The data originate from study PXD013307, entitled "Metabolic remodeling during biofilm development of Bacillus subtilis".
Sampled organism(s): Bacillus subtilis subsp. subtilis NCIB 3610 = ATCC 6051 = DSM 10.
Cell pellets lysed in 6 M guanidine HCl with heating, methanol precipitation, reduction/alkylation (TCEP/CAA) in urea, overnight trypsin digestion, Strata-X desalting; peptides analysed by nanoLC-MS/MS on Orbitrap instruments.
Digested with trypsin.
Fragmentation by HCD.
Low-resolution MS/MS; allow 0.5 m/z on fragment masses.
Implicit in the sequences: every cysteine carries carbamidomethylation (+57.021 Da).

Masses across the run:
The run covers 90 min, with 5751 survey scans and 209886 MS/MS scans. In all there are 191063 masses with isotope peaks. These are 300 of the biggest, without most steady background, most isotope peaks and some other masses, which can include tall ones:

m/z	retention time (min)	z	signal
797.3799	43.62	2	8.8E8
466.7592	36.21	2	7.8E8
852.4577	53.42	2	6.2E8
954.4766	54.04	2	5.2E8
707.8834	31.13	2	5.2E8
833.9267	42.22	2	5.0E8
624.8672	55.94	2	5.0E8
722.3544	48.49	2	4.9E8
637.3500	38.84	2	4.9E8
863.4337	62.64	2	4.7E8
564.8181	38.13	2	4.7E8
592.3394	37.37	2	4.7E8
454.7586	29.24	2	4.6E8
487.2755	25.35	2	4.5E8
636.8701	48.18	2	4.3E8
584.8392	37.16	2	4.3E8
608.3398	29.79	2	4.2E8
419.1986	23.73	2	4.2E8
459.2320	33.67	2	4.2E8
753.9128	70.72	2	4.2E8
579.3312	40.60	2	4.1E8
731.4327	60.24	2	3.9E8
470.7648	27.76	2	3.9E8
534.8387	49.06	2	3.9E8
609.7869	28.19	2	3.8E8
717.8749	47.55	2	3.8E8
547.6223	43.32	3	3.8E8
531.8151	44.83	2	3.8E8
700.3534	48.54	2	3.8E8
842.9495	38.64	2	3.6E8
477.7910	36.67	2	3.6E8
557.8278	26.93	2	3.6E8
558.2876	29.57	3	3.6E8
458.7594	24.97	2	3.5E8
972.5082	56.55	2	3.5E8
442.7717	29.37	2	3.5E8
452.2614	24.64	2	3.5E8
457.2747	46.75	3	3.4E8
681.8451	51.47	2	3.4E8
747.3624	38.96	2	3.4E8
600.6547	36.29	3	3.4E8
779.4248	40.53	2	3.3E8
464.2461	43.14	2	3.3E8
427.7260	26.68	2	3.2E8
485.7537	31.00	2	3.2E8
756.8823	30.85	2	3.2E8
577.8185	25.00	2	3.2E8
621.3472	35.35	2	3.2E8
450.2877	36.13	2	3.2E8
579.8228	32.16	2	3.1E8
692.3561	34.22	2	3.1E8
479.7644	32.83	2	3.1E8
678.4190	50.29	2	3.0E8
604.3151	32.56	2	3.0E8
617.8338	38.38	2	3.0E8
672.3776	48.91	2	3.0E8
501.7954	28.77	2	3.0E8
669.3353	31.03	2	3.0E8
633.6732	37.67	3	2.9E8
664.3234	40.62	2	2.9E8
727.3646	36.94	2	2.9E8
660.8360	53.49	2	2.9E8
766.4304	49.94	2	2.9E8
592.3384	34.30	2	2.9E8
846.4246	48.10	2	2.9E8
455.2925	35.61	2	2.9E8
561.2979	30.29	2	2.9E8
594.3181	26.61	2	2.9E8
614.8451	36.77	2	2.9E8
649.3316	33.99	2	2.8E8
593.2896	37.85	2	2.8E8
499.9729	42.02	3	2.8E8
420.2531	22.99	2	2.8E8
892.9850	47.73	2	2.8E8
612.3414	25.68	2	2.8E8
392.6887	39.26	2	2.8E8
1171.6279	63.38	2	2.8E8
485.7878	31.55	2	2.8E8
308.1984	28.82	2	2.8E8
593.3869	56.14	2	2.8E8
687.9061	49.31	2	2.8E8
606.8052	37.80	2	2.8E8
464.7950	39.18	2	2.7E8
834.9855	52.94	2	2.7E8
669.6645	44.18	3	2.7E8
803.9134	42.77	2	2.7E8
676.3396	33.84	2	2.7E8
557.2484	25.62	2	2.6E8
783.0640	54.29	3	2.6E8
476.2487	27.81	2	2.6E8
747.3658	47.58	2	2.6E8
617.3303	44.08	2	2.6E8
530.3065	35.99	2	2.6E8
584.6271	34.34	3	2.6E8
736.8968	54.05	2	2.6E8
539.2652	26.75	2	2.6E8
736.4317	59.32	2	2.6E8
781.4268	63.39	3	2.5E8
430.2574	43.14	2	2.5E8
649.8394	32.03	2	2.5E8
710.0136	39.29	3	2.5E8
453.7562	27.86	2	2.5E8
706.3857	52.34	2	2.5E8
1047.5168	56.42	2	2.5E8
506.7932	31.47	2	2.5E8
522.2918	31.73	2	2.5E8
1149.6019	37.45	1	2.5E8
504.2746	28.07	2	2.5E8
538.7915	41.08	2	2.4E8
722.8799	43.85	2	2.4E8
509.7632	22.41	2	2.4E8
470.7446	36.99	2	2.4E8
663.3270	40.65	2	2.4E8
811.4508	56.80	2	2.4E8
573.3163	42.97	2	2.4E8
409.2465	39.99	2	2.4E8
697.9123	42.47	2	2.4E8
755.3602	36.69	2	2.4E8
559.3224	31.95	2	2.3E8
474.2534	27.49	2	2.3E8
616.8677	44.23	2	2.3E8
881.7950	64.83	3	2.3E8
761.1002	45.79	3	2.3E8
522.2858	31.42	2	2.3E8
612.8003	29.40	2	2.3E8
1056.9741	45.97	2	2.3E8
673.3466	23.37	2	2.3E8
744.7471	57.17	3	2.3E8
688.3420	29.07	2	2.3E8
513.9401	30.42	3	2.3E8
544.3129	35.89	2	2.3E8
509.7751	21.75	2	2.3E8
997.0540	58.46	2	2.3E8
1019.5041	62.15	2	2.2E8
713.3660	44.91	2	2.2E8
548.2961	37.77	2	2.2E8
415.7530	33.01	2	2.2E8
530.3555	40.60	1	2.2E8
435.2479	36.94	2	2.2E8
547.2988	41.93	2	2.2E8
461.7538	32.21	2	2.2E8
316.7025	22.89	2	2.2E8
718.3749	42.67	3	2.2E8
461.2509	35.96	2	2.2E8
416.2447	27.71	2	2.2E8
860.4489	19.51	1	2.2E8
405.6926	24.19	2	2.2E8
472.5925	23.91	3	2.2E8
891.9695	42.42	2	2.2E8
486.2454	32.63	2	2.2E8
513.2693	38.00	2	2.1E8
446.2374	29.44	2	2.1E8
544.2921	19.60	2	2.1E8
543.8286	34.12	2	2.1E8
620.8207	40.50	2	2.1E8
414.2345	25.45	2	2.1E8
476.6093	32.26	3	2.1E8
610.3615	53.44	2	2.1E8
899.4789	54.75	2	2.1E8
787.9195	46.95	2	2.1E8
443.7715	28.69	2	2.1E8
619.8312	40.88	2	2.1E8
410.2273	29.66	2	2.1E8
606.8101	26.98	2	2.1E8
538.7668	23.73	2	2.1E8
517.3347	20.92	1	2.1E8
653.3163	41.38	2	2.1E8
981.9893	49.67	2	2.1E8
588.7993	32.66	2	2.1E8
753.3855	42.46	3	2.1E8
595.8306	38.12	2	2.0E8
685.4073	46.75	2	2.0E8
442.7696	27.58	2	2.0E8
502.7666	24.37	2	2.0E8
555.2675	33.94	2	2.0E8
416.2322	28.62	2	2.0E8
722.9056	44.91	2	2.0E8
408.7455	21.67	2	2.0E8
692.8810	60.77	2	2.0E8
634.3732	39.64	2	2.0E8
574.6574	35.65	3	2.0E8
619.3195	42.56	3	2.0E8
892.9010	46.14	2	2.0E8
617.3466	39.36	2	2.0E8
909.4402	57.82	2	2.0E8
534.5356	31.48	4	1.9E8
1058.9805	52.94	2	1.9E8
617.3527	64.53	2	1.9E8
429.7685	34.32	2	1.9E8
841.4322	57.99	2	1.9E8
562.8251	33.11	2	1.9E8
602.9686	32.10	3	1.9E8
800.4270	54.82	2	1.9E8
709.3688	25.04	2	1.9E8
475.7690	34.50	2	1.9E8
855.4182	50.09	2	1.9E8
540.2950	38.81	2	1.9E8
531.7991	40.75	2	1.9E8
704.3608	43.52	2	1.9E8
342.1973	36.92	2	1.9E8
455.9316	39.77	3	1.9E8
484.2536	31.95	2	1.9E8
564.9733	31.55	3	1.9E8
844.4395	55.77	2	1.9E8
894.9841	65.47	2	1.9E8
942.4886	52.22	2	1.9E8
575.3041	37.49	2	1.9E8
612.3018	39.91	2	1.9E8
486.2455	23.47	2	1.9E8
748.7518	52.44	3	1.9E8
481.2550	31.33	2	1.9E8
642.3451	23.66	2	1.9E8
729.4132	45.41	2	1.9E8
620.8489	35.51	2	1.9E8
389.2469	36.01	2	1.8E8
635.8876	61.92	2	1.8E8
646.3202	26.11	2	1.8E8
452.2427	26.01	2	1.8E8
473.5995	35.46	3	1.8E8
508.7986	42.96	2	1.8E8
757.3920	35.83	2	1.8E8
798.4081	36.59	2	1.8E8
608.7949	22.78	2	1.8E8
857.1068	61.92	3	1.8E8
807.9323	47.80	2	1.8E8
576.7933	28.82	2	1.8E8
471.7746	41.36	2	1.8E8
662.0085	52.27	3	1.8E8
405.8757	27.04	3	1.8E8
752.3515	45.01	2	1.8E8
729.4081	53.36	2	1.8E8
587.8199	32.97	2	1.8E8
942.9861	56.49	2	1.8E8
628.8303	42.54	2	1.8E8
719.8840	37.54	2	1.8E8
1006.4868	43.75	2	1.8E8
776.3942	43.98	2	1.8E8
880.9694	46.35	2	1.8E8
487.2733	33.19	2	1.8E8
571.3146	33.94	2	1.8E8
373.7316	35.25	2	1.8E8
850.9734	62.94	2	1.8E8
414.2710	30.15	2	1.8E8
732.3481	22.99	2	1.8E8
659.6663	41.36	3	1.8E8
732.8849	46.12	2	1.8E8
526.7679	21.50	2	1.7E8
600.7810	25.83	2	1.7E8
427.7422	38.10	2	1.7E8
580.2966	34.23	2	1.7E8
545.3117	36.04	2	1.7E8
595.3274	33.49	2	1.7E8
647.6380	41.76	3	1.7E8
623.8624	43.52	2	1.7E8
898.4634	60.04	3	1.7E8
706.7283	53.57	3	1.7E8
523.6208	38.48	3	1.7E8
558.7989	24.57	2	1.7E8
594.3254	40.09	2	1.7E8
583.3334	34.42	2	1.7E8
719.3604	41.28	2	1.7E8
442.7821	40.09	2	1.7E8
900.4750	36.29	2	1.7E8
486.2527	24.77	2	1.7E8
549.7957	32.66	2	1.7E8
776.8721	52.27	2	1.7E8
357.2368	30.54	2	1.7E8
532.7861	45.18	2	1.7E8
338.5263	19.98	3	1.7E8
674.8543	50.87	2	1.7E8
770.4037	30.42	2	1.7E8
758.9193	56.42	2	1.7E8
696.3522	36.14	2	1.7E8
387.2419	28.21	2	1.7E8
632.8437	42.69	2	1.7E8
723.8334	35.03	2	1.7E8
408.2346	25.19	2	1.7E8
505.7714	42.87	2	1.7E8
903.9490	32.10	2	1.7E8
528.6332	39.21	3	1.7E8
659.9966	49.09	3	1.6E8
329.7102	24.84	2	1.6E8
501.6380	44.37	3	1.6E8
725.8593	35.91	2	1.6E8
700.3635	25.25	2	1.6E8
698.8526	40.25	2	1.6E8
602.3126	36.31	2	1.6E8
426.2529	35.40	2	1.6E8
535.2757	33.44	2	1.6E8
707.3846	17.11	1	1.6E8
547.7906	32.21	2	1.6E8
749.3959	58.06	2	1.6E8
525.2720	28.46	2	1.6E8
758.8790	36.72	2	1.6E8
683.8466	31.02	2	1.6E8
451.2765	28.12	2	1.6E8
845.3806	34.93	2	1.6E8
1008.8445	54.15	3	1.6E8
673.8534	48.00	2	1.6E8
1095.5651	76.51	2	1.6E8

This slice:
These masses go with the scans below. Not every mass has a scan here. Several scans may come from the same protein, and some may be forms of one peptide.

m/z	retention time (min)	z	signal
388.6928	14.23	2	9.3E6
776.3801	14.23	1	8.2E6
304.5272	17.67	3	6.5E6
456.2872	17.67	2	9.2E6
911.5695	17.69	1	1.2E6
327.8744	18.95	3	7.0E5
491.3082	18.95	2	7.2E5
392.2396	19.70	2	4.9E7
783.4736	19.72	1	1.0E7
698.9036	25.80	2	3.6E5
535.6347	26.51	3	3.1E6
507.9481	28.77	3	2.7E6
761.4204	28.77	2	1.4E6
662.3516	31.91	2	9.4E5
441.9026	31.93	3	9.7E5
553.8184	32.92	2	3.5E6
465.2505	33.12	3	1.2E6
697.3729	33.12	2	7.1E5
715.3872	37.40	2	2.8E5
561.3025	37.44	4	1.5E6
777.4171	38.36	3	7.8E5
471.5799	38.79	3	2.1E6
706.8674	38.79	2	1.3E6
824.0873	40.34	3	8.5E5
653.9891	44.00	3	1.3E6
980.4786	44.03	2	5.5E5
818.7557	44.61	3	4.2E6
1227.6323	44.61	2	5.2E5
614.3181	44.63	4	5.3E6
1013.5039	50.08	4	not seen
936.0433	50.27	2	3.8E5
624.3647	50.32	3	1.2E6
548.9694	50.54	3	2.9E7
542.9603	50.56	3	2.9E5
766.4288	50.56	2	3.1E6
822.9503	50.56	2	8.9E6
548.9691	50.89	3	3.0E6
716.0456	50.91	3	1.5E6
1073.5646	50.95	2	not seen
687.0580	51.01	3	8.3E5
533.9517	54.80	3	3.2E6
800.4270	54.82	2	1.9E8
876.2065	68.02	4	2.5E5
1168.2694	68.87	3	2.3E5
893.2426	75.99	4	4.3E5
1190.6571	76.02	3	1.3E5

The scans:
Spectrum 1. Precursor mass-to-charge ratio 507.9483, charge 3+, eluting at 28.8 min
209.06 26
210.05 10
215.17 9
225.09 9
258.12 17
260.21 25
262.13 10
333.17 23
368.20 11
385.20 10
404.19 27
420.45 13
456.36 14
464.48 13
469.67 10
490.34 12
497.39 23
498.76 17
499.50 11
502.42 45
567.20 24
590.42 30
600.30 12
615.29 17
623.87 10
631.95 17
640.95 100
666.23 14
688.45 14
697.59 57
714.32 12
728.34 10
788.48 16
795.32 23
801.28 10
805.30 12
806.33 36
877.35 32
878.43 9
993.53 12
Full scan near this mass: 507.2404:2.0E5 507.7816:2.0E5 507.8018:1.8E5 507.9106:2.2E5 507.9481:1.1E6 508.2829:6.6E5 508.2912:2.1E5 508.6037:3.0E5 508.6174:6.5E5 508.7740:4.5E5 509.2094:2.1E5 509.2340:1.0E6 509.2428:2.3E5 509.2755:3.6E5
Leading candidate: KITWK(+70.04)EVYAGEK
Posterior probability: 80%
Peak assignments:
640.95  y10++
697.59  y11++
590.42  y9++
404.19  y4
567.20  y5
333.17  y3
497.39  y8++
795.32  y7
631.95  y10-H2O++
258.12  y2-H2O
688.45  b11++ or y11-H2O++
666.23  y6
993.53  y8
623.87  b10++
225.09  b2-NH3

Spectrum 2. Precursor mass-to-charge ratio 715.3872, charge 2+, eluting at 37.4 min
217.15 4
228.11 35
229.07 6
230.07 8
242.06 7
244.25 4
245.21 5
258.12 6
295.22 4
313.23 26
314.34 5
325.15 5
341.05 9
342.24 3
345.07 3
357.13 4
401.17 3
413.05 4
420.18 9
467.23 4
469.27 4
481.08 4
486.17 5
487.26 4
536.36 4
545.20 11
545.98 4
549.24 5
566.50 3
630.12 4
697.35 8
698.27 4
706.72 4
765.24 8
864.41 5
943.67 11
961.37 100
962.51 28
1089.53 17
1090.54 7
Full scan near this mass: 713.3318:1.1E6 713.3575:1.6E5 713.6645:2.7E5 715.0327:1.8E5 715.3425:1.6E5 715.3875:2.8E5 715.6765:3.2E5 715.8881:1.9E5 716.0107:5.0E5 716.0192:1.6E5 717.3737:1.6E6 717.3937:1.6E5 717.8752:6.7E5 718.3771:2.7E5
Leading candidate: GIGIKPVSEEGTSR
Posterior probability: 99%
Peak assignments:
961.37  y9
228.11  b3
962.51  y9 isotope
313.23  a4
1089.53  y10
545.20  y10++
341.05  b4
420.18  y4
765.24  y7
1090.54  y10 isotope
469.27  b5
345.07  y3-H2O

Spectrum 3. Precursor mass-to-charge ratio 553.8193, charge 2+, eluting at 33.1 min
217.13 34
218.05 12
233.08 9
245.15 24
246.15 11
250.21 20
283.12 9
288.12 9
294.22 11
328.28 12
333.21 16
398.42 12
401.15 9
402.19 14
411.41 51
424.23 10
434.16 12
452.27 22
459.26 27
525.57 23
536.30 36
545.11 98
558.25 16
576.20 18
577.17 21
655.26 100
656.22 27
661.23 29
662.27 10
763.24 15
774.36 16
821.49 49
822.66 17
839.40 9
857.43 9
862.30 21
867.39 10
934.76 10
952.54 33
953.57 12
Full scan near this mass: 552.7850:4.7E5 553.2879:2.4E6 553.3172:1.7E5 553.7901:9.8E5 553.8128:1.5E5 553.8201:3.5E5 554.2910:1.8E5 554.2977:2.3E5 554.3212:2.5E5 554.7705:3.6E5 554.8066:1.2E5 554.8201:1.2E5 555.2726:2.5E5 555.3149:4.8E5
Leading candidate: GPLT(-18.01)TPVGGGIR
Posterior probability: 65%
Could also be: GPLTT(-18.01)PVGGGIR, 10%
Peak assignments, taking the likeliest candidate:
655.26  y7
545.11  parent-H2O++
411.41  y9-H2O++
952.54  y10
459.26  y5
656.22  y7 isotope
525.57  y11++
452.27  b5
250.21  b3-H2O
333.21  b4-H2O
558.25  y6
402.19  y4
953.57  y10 isotope
434.16  b5-H2O
328.28  y7++
424.23  a5
288.12  y2
839.40  y9

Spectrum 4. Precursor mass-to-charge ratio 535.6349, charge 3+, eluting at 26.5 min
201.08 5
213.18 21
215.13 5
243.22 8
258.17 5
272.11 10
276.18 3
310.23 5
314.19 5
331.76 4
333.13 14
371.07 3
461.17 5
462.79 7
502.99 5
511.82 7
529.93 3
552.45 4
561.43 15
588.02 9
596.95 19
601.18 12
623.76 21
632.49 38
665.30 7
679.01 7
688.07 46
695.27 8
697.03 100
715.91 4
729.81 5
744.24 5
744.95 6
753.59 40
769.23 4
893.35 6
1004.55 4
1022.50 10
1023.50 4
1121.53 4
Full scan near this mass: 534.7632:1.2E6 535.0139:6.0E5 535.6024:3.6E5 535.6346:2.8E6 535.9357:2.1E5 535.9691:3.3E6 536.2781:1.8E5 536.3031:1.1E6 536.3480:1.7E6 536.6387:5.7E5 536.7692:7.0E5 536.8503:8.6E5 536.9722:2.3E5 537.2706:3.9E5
Leading candidate: VLEAAVEK(+70.04)AYKGEK
Posterior probability: 85%
Peak assignments:
697.03  y12++
688.07  y12-H2O++
753.59  y13++
632.49  y11++
213.18  b2
623.76  y11-NH3++ or y11-H2O++
596.95  y10++
561.43  y9++
333.13  y3
1022.50  y8
588.02  y10-H2O++
695.27  y6
665.30  b12++
511.82  y8++
893.35  y7
461.17  y4
314.19  a3
258.17  y2-H2O
729.81  b13++
1023.50  y8 isotope
1121.53  y9
1004.55  y8-H2O
276.18  y2

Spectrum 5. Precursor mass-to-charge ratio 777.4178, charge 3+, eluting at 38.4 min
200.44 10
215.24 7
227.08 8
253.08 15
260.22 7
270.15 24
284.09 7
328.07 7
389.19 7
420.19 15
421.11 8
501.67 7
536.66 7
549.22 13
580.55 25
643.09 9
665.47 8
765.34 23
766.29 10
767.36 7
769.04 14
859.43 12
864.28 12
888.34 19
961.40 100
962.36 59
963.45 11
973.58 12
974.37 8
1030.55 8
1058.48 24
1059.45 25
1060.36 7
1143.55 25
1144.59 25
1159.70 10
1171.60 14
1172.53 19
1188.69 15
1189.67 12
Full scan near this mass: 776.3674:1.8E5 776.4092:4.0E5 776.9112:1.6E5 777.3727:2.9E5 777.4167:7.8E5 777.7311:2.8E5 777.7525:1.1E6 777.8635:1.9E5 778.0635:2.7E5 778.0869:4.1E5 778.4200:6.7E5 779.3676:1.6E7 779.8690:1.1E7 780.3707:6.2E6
Compared with scan 2, the neutral mass is about 900.47 Da heavier. Shared peaks include that scan's y4, y7 and y9.
Leading candidate: IRFPETSGIGIK(+70.04)PVSEEGTSR
Posterior probability: 90%
Peak assignments:
961.40  y9
962.36  y9 isotope
580.55  y10++
1058.48  b10
270.15  b2
765.34  y7
888.34  b8
253.08  b2-NH3
420.19  y4
1171.60  b11
549.22  y5
864.28  y8
1159.70  y10
766.29  y7 isotope
665.47  y12++
389.19  a3

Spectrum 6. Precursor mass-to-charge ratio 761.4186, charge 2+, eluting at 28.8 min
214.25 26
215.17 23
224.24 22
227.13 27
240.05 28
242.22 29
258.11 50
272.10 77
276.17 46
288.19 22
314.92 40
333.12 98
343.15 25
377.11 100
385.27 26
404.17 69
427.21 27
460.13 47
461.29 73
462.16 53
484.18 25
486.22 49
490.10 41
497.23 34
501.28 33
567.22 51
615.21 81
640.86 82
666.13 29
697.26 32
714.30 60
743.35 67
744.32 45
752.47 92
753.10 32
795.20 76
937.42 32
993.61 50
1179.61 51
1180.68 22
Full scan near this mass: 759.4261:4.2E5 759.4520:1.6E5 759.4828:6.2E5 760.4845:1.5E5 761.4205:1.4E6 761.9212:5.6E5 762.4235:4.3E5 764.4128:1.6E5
Leading candidate: KITWK(+70.04)EVYAGEK
Posterior probability: 90%
Peak assignments:
333.12  y3
752.47  parent-H2O++
640.86  y10++
795.20  y7
404.17  y4
567.22  y5
1179.61  y9
993.61  y8
276.17  y2
497.23  y8++
501.28  a4
697.26  y11++
242.22  b2
666.13  y6
214.25  a2
343.15  b3
224.24  b2-H2O
1180.68  y9 isotope

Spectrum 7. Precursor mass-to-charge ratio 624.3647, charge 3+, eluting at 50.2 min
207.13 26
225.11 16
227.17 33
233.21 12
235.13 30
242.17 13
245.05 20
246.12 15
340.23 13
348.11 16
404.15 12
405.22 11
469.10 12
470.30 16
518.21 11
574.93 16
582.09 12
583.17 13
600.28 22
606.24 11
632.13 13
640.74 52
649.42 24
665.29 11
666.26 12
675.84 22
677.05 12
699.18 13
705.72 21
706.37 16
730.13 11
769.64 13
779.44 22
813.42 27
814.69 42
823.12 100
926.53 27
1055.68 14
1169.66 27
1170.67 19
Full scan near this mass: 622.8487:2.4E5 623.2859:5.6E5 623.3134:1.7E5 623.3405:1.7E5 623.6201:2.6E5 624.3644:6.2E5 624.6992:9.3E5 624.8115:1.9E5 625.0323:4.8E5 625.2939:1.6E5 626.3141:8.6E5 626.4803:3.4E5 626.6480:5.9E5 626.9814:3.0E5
Leading candidate: LISFLQNELNVNK(+70.04)IR
Posterior probability: 30%
Peak assignments:
823.12  y13++
640.74  y10-H2O++ or y10-NH3++
227.17  b2
813.42  y6
1169.66  y9
926.53  y7
649.42  y10++
779.44  y12++
600.28  y4
1170.67  y9 isotope
706.37  y11++
1055.68  y8

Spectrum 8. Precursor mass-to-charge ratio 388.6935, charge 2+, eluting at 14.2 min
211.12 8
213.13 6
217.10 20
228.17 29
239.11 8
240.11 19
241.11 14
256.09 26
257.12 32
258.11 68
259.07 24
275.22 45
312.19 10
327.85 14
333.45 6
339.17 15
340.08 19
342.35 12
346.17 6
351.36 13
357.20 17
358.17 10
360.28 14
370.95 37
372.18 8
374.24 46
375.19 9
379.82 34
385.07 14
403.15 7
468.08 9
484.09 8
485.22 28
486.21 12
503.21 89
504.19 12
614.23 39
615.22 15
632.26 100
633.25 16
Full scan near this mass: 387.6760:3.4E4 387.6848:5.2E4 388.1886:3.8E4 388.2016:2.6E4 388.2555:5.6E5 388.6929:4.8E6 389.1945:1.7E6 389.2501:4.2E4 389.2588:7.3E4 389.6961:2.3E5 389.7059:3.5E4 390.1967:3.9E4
Leading candidate: GSEEVQK
Posterior probability: 99%
Peak assignments:
632.26  y5
503.21  y4
374.24  y3
275.22  y2
379.82  parent-H2O++
257.12  y2-H2O
256.09  b3-H2O
357.20  y3-NH3
633.25  y5 isotope
385.07  b4-H2O
360.28  y6++
504.19  y4 isotope
375.19  y3 isotope
484.09  b5-H2O
403.15  b4

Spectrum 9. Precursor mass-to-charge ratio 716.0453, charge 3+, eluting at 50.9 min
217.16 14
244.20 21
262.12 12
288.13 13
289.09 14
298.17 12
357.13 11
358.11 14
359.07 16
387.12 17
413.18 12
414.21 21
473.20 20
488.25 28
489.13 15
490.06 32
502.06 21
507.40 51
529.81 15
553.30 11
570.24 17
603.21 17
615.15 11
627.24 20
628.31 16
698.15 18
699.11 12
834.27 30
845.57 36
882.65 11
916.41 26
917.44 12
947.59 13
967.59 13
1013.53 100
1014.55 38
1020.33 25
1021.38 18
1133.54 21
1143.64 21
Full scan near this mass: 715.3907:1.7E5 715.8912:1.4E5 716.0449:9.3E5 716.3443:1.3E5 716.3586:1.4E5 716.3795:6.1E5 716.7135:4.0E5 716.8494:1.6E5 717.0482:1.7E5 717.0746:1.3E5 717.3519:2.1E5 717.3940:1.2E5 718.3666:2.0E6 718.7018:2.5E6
Leading candidate: AYNK(+70.04)TGEWLPAETLDVIR
Posterior probability: 80%
Peak assignments:
1013.53  y9
507.40  y9++
1014.55  y9 isotope
845.57  y7
834.27  b7
916.41  y8
1020.33  b8
502.06  y4
1133.54  b9
1021.38  b8 isotope
387.12  y3
288.13  y2
947.59  y16-H2O++
917.44  y8 isotope
615.15  y5

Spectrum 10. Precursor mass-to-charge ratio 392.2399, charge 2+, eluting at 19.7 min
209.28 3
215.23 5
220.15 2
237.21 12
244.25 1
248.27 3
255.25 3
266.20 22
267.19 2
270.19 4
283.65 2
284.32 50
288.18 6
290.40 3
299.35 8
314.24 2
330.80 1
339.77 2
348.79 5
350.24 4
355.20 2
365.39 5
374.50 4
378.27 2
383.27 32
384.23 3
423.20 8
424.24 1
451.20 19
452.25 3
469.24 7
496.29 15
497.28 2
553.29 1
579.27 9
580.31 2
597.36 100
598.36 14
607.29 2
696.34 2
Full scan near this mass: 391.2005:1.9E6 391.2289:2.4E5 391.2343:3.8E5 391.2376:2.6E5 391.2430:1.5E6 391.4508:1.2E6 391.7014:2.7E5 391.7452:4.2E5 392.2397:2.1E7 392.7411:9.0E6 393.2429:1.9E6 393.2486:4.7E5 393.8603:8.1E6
Leading candidate: SVTLVHK
Posterior probability: 99%
Peak assignments:
597.36  y5
284.32  y2
266.20  y2-H2O
496.29  y4
598.36  y5 isotope
299.35  y5++
288.18  b3
348.79  y6++
270.19  b3-H2O
497.28  y4 isotope

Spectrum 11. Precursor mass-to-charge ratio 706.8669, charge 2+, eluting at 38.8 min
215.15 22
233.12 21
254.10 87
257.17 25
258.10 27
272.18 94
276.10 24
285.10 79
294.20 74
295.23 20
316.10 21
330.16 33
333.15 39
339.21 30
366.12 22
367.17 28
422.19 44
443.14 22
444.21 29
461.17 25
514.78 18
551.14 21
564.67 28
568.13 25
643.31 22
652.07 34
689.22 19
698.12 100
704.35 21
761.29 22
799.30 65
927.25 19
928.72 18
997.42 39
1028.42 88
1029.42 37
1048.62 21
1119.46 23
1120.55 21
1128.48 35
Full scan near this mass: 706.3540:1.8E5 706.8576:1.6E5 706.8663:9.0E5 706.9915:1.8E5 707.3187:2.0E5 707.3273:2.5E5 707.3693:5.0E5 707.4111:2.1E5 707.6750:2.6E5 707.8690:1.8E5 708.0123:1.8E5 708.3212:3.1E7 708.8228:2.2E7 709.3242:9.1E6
Leading candidate: GNIMK(+70.04)FTEGAFK
Posterior probability: 90%
Peak assignments:
698.12  parent-H2O++
285.10  b3
294.20  y2
799.30  y7
422.19  y4
997.42  y8
1128.48  y9
652.07  y6
564.67  y9++
257.17  a3
276.10  y2-H2O
1119.46  b10
761.29  b6
551.14  y5

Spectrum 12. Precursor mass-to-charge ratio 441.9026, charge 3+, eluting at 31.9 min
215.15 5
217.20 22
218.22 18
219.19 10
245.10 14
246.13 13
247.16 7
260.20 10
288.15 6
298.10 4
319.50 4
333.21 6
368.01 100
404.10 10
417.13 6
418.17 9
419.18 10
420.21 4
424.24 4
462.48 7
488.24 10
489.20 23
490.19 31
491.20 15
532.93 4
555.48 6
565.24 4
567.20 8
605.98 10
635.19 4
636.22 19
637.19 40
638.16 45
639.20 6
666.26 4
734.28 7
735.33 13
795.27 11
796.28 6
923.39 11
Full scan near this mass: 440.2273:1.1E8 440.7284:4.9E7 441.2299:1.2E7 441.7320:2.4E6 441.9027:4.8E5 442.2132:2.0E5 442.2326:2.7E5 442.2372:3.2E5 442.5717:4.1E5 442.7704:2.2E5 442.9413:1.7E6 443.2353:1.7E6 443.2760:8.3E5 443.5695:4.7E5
Relative to scan 6, this peptide measures about 198.14 Da lighter. Shared peaks include that scan's y3, y4, y5, y6 and y7.
Leading candidate: ITWKEVYAGEK
Posterior probability: 90%
Peak assignments:
923.39  y8
795.27  y7
605.98  y10++
404.10  y4
567.20  y5
462.48  y8++
333.21  y3
796.28  y7 isotope
555.48  y9++
215.15  b2
666.26  y6

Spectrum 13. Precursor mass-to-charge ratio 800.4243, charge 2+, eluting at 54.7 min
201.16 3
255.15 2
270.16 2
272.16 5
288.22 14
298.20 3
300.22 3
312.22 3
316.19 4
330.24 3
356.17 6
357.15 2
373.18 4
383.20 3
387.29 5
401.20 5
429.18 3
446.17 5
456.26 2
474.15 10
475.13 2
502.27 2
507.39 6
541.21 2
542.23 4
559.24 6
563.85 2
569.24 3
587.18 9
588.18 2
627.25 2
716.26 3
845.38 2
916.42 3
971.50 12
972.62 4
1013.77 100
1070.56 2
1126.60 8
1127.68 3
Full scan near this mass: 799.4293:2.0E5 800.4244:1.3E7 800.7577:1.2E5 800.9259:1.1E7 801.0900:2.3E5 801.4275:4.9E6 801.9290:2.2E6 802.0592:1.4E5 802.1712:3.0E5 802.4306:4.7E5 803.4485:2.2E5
Leading candidate: TGEWLPAETLDVIR
Posterior probability: 99%
Peak assignments:
1013.77  y9
288.22  y2 or b3
474.15  b4
587.18  b5
1126.60  y10
559.24  a5
507.39  y9++
387.29  y3
446.17  a4
716.26  y6
1127.68  y10 isotope
569.24  b5-H2O
916.42  y8
456.26  b4-H2O
588.18  b5 isotope
845.38  y7
475.13  b4 isotope
502.27  y4

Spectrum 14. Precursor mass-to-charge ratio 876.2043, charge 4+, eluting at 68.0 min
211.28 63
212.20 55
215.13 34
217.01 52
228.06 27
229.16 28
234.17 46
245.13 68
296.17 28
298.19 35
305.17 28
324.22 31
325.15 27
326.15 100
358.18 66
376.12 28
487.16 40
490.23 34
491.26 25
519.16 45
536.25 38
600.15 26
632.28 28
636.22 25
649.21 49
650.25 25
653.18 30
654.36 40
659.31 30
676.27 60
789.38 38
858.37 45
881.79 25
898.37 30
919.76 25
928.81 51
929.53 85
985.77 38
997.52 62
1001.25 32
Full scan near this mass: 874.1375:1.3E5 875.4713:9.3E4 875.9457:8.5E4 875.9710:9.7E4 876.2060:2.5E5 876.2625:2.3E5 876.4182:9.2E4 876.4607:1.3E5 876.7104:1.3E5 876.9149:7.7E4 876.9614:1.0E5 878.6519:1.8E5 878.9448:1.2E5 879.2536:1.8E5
Leading candidate: ITVSNGVLNVPNNPIIPFIEGDGT(-18.01)GPDIWNAASK
Posterior probability: 20%
Could also be: ITVSNGVLNVPNNPIIPFIEGD(-18.01)GTGPDIWNAASK, 10%; ITVSNGVLNVPNNPIIPFIE(-18.01)GDGTGPDIWNAASK, 5%
Peak assignments, taking the likeliest candidate:
997.52  b10
676.27  y6
928.81  y18++
234.17  y2
789.38  y7
985.77  y19++
215.13  b2
490.23  y5
898.37  b9
376.12  y4
305.17  y3
296.17  b3-H2O

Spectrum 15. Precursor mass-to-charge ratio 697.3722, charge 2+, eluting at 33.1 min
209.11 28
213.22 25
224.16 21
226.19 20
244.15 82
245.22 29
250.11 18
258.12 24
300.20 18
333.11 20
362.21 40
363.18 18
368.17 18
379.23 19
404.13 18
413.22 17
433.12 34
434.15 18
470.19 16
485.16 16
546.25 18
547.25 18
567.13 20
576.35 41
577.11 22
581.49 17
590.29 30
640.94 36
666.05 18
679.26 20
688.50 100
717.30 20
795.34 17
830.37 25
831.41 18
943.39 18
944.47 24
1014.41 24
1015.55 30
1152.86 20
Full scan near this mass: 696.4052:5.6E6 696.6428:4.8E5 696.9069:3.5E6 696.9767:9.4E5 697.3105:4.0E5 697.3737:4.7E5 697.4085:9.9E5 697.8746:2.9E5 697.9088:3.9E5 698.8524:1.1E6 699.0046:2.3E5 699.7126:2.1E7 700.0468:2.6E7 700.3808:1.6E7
Relative to scan 12, this peptide measures about 70.04 Da heavier. The peaks in common include scan 12's y3, y4, y5 and y7. Moved by the same mass, divided by the ion's charge: that scan's y9++ to 590.29, y10++ to 640.94.
Leading candidate: ITWK(+70.04)EVYAGEK
Posterior probability: 85%
Peak assignments:
688.50  parent-H2O++
640.94  y10++
590.29  y9++
258.12  y2-H2O
567.13  y5
333.11  y3
404.13  y4
581.49  b4-H2O or y9-H2O++
795.34  y7

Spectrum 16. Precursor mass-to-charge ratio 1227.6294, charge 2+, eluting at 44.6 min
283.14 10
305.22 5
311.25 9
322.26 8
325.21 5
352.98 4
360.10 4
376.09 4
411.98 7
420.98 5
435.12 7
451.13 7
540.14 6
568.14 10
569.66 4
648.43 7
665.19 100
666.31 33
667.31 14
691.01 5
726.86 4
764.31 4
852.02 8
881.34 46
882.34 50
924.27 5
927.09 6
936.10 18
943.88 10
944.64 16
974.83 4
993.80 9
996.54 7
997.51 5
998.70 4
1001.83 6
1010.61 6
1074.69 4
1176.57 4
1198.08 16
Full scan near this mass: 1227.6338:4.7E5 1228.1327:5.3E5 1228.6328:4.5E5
Leading candidate: YFTGVPSPVKRPEDTDMVIFR
Posterior probability: 99%
Peak assignments:
665.19  y5 or b6
881.34  y7
943.88  y16++
568.14  b5
283.14  a2
311.25  b2
993.80  y17++
852.02  y14++
322.26  y2
411.98  b3
451.13  b4-H2O
996.54  y8
435.12  y3
540.14  a5
997.51  y8 isotope

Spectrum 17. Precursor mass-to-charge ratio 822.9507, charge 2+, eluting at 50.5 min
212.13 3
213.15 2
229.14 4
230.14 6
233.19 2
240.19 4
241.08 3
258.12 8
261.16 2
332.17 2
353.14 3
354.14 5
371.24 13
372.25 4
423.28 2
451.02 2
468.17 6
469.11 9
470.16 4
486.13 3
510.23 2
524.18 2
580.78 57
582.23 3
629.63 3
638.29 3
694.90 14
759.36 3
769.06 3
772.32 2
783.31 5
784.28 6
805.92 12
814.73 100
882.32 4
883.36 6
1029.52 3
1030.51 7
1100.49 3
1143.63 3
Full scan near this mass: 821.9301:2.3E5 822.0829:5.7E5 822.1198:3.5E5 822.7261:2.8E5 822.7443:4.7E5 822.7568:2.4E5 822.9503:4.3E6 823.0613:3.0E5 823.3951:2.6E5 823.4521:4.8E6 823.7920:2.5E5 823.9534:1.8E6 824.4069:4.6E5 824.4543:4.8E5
Leading candidate: QELDLFVCLRPVR
Posterior probability: 99%
Peak assignments:
580.78  y9++
694.90  y11++
371.24  b3 or y3
469.11  b4-NH3
258.12  b2
468.17  b4-H2O
230.14  a2
240.19  b2-H2O
470.16  b4-NH3 isotope
1029.52  y8-NH3
486.13  b4
582.23  b5-NH3
1100.49  b9-H2O
510.23  y4-NH3

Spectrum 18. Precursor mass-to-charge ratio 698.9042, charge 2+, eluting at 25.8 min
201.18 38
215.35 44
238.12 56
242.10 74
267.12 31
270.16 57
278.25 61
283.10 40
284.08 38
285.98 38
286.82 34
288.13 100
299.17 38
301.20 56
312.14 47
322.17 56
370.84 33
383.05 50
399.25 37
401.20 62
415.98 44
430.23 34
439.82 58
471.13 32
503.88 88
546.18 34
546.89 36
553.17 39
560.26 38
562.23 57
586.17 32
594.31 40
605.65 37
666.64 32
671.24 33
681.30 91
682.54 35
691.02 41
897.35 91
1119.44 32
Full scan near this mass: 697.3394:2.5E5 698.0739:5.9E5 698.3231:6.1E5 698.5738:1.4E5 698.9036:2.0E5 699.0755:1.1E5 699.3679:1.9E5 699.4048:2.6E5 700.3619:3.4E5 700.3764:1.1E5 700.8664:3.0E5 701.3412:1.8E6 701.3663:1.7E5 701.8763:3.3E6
Leading candidate: SVTLVHK(+70.04)GNIMK
Posterior probability: 90%
Peak assignments:
288.13  b3
897.35  y7
401.20  b4
278.25  y2
562.23  y5

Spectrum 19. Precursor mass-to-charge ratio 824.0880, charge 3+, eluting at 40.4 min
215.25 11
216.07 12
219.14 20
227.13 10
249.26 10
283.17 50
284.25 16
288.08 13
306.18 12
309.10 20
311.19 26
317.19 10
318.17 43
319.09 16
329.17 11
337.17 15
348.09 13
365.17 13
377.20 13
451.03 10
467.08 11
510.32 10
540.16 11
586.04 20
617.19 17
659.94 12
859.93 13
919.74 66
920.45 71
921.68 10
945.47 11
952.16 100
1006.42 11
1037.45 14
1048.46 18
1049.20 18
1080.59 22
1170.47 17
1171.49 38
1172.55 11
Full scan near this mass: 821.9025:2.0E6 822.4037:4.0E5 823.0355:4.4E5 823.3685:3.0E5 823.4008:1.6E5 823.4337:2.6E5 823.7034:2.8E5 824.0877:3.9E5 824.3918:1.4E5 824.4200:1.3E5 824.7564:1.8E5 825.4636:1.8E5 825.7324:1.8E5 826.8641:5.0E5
Relative to scan 16, this peptide measures about 16.00 Da heavier. The peaks in common include that scan's b2. Moved by the same mass, divided by the ion's charge: that scan's y14++ to 859.93, y16++ to 952.16.
Leading candidate: YFTGVPSPVKRPEDTDM(+15.99)VIFR
Posterior probability: 60%
Peak assignments:
952.16  y16++
920.45  a9
283.17  a2
311.19  b2
1080.59  y19++
617.19  b11++
859.93  y14++

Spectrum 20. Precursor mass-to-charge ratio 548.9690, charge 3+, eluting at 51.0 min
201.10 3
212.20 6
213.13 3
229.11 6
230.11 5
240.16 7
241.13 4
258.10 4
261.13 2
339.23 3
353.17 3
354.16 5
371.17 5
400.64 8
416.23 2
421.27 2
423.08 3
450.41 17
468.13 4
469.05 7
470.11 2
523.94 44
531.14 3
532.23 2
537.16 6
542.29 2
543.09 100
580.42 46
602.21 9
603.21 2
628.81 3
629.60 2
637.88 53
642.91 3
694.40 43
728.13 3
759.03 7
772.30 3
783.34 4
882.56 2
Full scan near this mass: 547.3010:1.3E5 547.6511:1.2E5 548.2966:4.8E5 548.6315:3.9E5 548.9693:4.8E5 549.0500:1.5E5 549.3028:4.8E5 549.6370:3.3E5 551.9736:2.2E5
Same neutral mass as scan 17, in a different charge state. Recurring here: scan 17's b2, y9++ and y11++.
Leading candidate: QELDLFVCLRPVR
Posterior probability: 99%
Peak assignments:
543.09  parent-H2O+++
637.88  y10++ or b10++
580.42  y9++
523.94  y8++
694.40  y11++
450.41  y7++
759.03  y12++
240.16  b2-H2O
258.10  b2

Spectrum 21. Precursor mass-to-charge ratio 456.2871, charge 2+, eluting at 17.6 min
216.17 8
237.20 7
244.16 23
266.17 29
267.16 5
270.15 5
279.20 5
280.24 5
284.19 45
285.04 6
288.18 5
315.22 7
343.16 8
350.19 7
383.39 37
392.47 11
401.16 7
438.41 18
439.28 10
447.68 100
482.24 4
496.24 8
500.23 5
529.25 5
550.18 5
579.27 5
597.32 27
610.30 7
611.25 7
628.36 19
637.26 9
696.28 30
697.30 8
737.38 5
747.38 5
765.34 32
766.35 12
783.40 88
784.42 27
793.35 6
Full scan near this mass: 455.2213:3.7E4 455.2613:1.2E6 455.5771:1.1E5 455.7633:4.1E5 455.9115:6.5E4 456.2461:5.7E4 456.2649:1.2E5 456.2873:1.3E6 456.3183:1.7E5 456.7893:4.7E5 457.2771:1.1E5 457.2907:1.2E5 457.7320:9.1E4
Against scan 10, the neutral mass is about 128.09 Da heavier. The peaks in common include scan 10's y2, y4 and y5.
Leading candidate: KSVTLVHK
Posterior probability: 99%
Peak assignments:
783.40  y7
284.19  y2
383.39  y3 or b7++
765.34  b7
696.28  y6
266.17  y2-H2O
784.42  y7 isotope
597.32  y5
628.36  b6
766.35  b7 isotope
392.47  y7++
496.24  y4
697.30  y6 isotope
216.17  b2
610.30  b6-H2O
315.22  b3
529.25  b5
737.38  a7
747.38  b7-H2O
579.27  y5-H2O

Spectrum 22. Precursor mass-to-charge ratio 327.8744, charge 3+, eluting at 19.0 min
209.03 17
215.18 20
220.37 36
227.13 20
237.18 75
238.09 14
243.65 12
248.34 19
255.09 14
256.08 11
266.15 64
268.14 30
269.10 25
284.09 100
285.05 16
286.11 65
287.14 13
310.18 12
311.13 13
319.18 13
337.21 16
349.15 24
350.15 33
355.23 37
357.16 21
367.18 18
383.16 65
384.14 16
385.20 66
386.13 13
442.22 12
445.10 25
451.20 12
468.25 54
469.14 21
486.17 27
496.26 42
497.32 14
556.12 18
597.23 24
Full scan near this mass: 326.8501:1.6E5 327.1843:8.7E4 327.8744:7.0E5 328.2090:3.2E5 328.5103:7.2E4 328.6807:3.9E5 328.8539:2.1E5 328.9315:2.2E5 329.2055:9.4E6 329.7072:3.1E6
Compared with scan 21, this peptide measures about 70.04 Da heavier. Recurring here: that scan's y2, y4 and y5. Moved by the same mass: scan 21's b2 to 286.11, b3 to 385.20.
Leading candidate: K(+70.04)SVTLVHK
Posterior probability: 90%
Peak assignments:
284.09  y2
385.20  b3
383.16  y3
286.11  b2
266.15  y2-H2O
496.26  y4
350.15  b6++
268.14  b2-H2O
486.17  b4
597.23  y5
357.16  a3
367.18  b3-H2O
384.14  y3 isotope
497.32  y4 isotope
386.13  b3 isotope
243.65  b4++

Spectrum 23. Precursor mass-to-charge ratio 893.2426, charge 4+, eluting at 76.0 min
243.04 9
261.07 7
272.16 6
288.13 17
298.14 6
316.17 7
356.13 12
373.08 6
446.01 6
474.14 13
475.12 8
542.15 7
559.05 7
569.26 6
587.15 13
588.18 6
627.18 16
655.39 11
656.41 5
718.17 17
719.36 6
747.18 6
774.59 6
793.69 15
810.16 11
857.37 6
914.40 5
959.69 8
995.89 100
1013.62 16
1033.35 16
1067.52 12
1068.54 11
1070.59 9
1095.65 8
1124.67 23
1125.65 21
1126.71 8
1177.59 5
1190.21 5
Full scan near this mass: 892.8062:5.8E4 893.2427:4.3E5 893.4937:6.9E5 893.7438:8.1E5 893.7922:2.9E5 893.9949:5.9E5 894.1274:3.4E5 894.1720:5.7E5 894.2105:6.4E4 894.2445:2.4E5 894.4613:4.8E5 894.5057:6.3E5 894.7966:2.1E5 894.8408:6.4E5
Leading candidate: TGEWLPAETLDVIREYFIAIKGPLTTPVGGGIR
Posterior probability: 90%
Peak assignments:
1124.67  y12
288.13  y2 or b3
627.18  y13++
587.15  b5
474.14  b4
1067.52  y11 or b18++
655.39  y7
857.37  y9
588.18  b5 isotope
569.26  b5-H2O
656.41  y7 isotope

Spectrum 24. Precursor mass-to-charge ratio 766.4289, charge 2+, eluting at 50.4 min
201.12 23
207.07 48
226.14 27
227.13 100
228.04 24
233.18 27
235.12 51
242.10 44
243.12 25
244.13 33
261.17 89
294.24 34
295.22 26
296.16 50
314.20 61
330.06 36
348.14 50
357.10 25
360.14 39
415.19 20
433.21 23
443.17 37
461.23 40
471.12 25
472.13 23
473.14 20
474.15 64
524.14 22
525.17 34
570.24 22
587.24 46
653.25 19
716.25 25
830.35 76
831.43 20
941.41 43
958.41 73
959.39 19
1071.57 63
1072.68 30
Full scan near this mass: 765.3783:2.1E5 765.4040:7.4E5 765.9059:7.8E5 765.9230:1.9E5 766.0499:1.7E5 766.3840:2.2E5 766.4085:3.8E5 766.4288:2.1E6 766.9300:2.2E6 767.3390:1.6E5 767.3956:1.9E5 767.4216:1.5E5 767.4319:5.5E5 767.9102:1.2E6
Leading candidate: LISFLQNELNVNK
Posterior probability: 99%
Peak assignments:
227.13  b2
261.17  y2
830.35  y7
958.41  y8
474.15  y4
1071.57  y9
314.20  b3
296.16  b3-H2O
587.24  y5
461.23  b4
360.14  y3
443.17  b4-H2O
1072.68  y9 isotope
716.25  y6
433.21  a4
570.24  y5-NH3
831.43  y7 isotope
959.39  y8 isotope
653.25  y11++

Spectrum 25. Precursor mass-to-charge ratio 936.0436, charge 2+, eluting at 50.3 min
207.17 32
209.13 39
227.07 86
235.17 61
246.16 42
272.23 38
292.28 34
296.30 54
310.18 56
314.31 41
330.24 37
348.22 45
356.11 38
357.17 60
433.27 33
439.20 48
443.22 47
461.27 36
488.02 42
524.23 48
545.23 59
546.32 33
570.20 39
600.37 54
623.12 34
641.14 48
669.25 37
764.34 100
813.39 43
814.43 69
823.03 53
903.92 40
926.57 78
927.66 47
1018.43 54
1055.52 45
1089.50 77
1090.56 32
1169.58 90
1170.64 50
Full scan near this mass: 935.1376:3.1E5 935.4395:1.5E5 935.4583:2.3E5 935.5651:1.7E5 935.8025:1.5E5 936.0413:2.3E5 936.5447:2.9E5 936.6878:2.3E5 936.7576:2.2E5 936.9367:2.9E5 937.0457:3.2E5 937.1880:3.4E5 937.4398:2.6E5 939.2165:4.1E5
Relative to scan 24, the neutral mass is about 339.23 Da heavier. Recurring here: that scan's b2 and b4. Moved by the same mass: scan 24's y2 to 600.37 (y4 here), y4 to 813.39 (y6 here), y5 to 926.57 (y7 here), y6 to 1055.52 (y8 here), y7 to 1169.58 (y9 here).
Leading candidate: LISFLQNELNVNK(+70.04)IR
Posterior probability: 90%
Peak assignments:
1169.58  y9
227.07  b2
926.57  y7
600.37  y4
823.03  y13++
1170.64  y9 isotope
927.66  y7 isotope
443.22  b4-H2O
1055.52  y8
813.39  y6
209.13  b2-H2O
461.27  b4

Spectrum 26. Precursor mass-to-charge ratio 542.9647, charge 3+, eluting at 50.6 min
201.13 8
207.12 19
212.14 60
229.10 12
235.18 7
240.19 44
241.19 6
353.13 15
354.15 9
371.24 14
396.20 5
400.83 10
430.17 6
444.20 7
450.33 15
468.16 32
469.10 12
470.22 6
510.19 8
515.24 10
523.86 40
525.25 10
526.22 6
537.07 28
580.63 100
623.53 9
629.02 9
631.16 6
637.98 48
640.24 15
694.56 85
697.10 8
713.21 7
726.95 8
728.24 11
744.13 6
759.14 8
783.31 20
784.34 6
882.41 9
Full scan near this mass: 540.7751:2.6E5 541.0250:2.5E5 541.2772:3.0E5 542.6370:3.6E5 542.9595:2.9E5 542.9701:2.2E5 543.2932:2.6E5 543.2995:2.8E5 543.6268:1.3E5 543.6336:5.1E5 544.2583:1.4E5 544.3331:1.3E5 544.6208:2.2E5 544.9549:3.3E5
Relative to scan 20, the neutral mass is about 18.01 Da lighter. Recurring here: scan 20's y7++, y8++, y9++ and y11++. Moved by the same mass: scan 20's b2 to 240.19.
Leading candidate: QE(-18.01)LDLFVCLRPVR
Posterior probability: 85%
Peak assignments:
580.63  y9++
694.56  y11++
212.14  a2
637.98  y10++
240.19  b2
523.86  y8++
468.16  b4
537.07  parent-H2O+++
353.13  b3
450.33  y7++
640.24  y5
371.24  y3
469.10  b4 isotope
728.24  b6
400.83  y6++
629.02  b10++ or y10-H2O++
882.41  y7-NH3
726.95  b12++
510.19  y4-NH3

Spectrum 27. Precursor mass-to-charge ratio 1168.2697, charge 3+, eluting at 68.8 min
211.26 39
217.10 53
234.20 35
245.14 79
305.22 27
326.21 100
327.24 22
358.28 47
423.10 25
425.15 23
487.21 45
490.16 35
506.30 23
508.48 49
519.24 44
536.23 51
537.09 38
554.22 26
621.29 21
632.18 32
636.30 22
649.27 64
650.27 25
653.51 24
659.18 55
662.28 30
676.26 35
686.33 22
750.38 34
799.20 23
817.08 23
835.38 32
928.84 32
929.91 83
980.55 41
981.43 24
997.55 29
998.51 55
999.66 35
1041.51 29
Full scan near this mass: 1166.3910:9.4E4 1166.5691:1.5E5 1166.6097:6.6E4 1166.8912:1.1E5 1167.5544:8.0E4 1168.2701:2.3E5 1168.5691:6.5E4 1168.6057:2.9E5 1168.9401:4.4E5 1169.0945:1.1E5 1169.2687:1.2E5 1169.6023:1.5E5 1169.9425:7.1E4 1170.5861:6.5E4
Leading candidate: none found

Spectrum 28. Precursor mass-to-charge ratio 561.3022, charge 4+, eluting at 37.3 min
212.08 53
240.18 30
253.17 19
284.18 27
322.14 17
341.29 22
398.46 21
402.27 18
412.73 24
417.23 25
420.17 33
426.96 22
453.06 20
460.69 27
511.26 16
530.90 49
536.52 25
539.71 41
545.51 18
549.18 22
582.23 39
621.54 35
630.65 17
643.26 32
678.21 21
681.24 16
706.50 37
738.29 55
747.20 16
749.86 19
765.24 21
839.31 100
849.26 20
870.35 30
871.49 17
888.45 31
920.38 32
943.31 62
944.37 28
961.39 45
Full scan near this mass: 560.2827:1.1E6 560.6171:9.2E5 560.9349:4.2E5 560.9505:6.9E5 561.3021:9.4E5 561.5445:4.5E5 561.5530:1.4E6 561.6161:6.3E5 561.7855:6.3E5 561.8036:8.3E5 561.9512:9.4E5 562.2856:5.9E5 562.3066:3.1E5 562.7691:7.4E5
Leading candidate: not identified

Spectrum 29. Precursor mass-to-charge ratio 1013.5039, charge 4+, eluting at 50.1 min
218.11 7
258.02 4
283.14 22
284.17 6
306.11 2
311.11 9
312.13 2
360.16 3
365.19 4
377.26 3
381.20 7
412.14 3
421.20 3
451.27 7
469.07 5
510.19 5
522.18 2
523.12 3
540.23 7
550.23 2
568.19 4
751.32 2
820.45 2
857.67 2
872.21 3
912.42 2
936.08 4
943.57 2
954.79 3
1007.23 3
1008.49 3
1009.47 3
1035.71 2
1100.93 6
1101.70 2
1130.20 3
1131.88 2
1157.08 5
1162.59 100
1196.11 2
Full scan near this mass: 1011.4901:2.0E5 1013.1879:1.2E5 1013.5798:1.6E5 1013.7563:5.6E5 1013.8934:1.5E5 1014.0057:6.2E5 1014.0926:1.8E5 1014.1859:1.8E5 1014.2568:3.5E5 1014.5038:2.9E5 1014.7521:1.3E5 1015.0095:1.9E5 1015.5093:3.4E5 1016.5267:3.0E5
Compared with scan 16, this peptide measures about 1596.74 Da heavier. The peaks in common include scan 16's b2, b3 and b5.
Leading candidate: YFTGVPSPVKRPEDTDMVIFRENTEDIYAGIEYAK
Posterior probability: 90%
Peak assignments:
283.14  a2
311.11  b2
540.23  a5
381.20  y3
218.11  y2
510.19  y4
469.07  b4
568.19  b5
1009.47  y9-H2O
412.14  b3
550.23  b5-H2O
751.32  y7

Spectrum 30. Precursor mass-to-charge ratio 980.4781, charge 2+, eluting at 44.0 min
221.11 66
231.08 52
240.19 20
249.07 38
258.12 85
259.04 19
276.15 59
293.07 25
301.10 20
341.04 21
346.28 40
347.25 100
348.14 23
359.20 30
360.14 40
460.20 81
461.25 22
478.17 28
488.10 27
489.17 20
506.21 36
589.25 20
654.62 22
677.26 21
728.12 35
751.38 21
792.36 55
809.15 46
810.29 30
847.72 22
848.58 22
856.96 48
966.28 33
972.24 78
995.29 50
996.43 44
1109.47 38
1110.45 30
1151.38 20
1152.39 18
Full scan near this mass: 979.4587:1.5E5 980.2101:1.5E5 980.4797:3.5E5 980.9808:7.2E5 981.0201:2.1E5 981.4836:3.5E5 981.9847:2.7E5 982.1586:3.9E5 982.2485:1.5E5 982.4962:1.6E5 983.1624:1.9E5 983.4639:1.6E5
Leading candidate: FTEGAFK(+70.04)NWGYELAEK
Posterior probability: 90%
Peak assignments:
347.25  y3
258.12  y2-H2O
460.20  y4
972.24  parent-NH3++
221.11  a2
276.15  y2
792.36  y13++ or y7-NH3
231.08  b2-H2O
995.29  y8
360.14  b3-H2O
249.07  b2
1109.47  y9
506.21  b5
728.12  y11++
1110.45  y9 isotope
478.17  a5
488.10  b5-H2O
461.25  y4 isotope
654.62  y10++
589.25  y5
1151.38  b9
1152.39  b9 isotope

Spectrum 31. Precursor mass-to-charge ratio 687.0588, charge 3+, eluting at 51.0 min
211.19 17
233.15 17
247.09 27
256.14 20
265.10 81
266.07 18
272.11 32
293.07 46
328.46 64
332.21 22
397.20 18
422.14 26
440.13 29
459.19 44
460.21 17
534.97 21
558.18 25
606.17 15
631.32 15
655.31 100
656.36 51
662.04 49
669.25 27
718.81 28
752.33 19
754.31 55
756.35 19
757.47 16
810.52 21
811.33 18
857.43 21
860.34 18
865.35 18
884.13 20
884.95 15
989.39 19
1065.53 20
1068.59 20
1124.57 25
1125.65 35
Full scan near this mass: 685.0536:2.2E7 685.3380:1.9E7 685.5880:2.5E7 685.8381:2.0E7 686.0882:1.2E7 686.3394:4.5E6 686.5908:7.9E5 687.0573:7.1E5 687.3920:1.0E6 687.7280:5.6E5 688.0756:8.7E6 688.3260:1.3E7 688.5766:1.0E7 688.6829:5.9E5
Leading candidate: EYFIAIK(+70.04)GPLTTPVGGGIR
Posterior probability: 45%
Peak assignments:
655.31  y7
265.10  a2
328.46  y7++
754.31  y15++
656.36  y7 isotope
662.04  y13++
293.07  b2
459.19  y5
440.13  b3
718.81  y14++
422.14  b3-H2O
558.18  y6
1124.57  y12
857.43  y9
810.52  y16++
884.13  y17++
756.35  y8
460.21  y5 isotope
606.17  b5-H2O

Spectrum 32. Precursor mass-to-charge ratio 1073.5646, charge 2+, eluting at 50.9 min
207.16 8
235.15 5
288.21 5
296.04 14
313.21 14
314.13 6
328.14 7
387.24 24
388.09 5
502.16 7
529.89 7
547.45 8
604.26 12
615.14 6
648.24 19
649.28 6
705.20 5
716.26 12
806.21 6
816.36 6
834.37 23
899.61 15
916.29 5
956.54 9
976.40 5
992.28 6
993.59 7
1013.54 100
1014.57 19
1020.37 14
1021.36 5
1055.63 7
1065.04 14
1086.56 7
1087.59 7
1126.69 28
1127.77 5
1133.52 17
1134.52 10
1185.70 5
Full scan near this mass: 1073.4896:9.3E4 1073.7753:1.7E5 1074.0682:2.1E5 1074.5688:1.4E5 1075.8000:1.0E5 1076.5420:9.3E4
Against scan 13, the neutral mass is about 546.28 Da heavier. Shared peaks include that scan's y3, y4, y6, y8, y9 and y10. Moved by the same mass: that scan's b4 to 1020.37 (b8 here), b5 to 1133.52 (b9 here).
Leading candidate: AYNK(+70.04)TGEWLPAETLDVIR
Posterior probability: 80%
Peak assignments:
1013.54  y9
1126.69  y10
387.24  y3
834.37  b7
648.24  b5
1014.57  y9 isotope
1133.52  b9
899.61  y15++
1020.37  b8
716.26  y6
1134.52  b9 isotope
956.54  y16++
207.16  a2
547.45  b4
502.16  y4
816.36  b7-H2O
649.28  b5 isotope
1127.77  y10 isotope
1021.36  b8 isotope
916.29  y8
705.20  b6
235.15  b2
388.09  y3 isotope
288.21  y2

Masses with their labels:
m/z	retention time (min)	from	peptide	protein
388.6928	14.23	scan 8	GSEEVQK	icd
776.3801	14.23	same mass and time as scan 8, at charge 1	GSEEVQK	icd
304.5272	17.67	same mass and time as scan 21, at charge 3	KSVTLVHK	icd
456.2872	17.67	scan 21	KSVTLVHK	icd
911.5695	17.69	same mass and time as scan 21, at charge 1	KSVTLVHK	icd
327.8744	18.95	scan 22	K(+70.04)SVTLVHK	icd
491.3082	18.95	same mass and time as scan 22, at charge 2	K(+70.04)SVTLVHK	icd
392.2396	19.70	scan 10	SVTLVHK	icd
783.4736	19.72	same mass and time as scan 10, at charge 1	SVTLVHK	icd
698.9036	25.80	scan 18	SVTLVHK(+70.04)GNIMK	icd
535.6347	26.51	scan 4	VLEAAVEK(+70.04)AYKGEK	icd
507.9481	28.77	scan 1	KITWK(+70.04)EVYAGEK (uncertain)	icd, if the peptide is right
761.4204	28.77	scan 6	KITWK(+70.04)EVYAGEK	icd
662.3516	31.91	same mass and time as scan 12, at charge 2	ITWKEVYAGEK	icd
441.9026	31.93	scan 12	ITWKEVYAGEK	icd
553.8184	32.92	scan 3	GPLT(-18.01)TPVGGGIR (uncertain)	icd, if the peptide is right
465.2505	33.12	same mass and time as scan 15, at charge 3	ITWK(+70.04)EVYAGEK	icd
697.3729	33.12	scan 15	ITWK(+70.04)EVYAGEK	icd
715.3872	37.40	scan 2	GIGIKPVSEEGTSR	icd
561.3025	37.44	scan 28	not assigned	-
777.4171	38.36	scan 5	IRFPETSGIGIK(+70.04)PVSEEGTSR	icd
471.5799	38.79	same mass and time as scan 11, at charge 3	GNIMK(+70.04)FTEGAFK	icd
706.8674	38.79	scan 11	GNIMK(+70.04)FTEGAFK	icd
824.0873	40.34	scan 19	YFTGVPSPVKRPEDTDM(+15.99)VIFR (uncertain)	icd, if the peptide is right
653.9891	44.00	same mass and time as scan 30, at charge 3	FTEGAFK(+70.04)NWGYELAEK	icd
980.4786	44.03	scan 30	FTEGAFK(+70.04)NWGYELAEK	icd
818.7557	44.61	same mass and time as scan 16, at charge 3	YFTGVPSPVKRPEDTDMVIFR	icd
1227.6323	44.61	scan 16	YFTGVPSPVKRPEDTDMVIFR	icd
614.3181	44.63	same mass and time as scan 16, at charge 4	YFTGVPSPVKRPEDTDMVIFR	icd
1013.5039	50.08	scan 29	YFTGVPSPVKRPEDTDMVIFRENTEDIYAGIEYAK	icd
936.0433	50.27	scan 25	LISFLQNELNVNK(+70.04)IR	icd
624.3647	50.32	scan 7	LISFLQNELNVNK(+70.04)IR (only a guess)	icd, if the peptide is right
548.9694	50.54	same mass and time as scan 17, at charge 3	QELDLFVCLRPVR	icd
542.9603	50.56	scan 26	QE(-18.01)LDLFVCLRPVR	icd
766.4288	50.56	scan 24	LISFLQNELNVNK	icd
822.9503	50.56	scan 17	QELDLFVCLRPVR	icd
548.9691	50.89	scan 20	QELDLFVCLRPVR	icd
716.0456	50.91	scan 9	AYNK(+70.04)TGEWLPAETLDVIR (uncertain)	icd, if the peptide is right
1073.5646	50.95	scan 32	AYNK(+70.04)TGEWLPAETLDVIR (uncertain)	icd, if the peptide is right
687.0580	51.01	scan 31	EYFIAIK(+70.04)GPLTTPVGGGIR (only a guess)	icd, if the peptide is right
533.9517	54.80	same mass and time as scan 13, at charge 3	TGEWLPAETLDVIR	icd
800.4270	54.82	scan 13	TGEWLPAETLDVIR	icd
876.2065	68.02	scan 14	ITVSNGVLNVPNNPIIPFIEGDGT(-18.01)GPDIWNAASK (only a guess)	icd, if the peptide is right
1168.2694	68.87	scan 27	not assigned	-
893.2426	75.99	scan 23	TGEWLPAETLDVIREYFIAIKGPLTTPVGGGIR	icd
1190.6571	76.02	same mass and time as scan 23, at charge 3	TGEWLPAETLDVIREYFIAIKGPLTTPVGGGIR	icd

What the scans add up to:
- Scans 2, 4, 5, 6, 8, 10, 11, 12, 13, 15, 16, 17, 18, 20, 21, 22, 23, 24, 25, 26, 29 and 30: 18 peptides of Isocitrate dehydrogenase [NADP] (icd, P39126). These scans cover residues 41-66, 71-103, 111-199 and 214-242 of its 423 residues. Scans 1, 3, 7, 9, 14, 19, 31 and 32 may belong here too.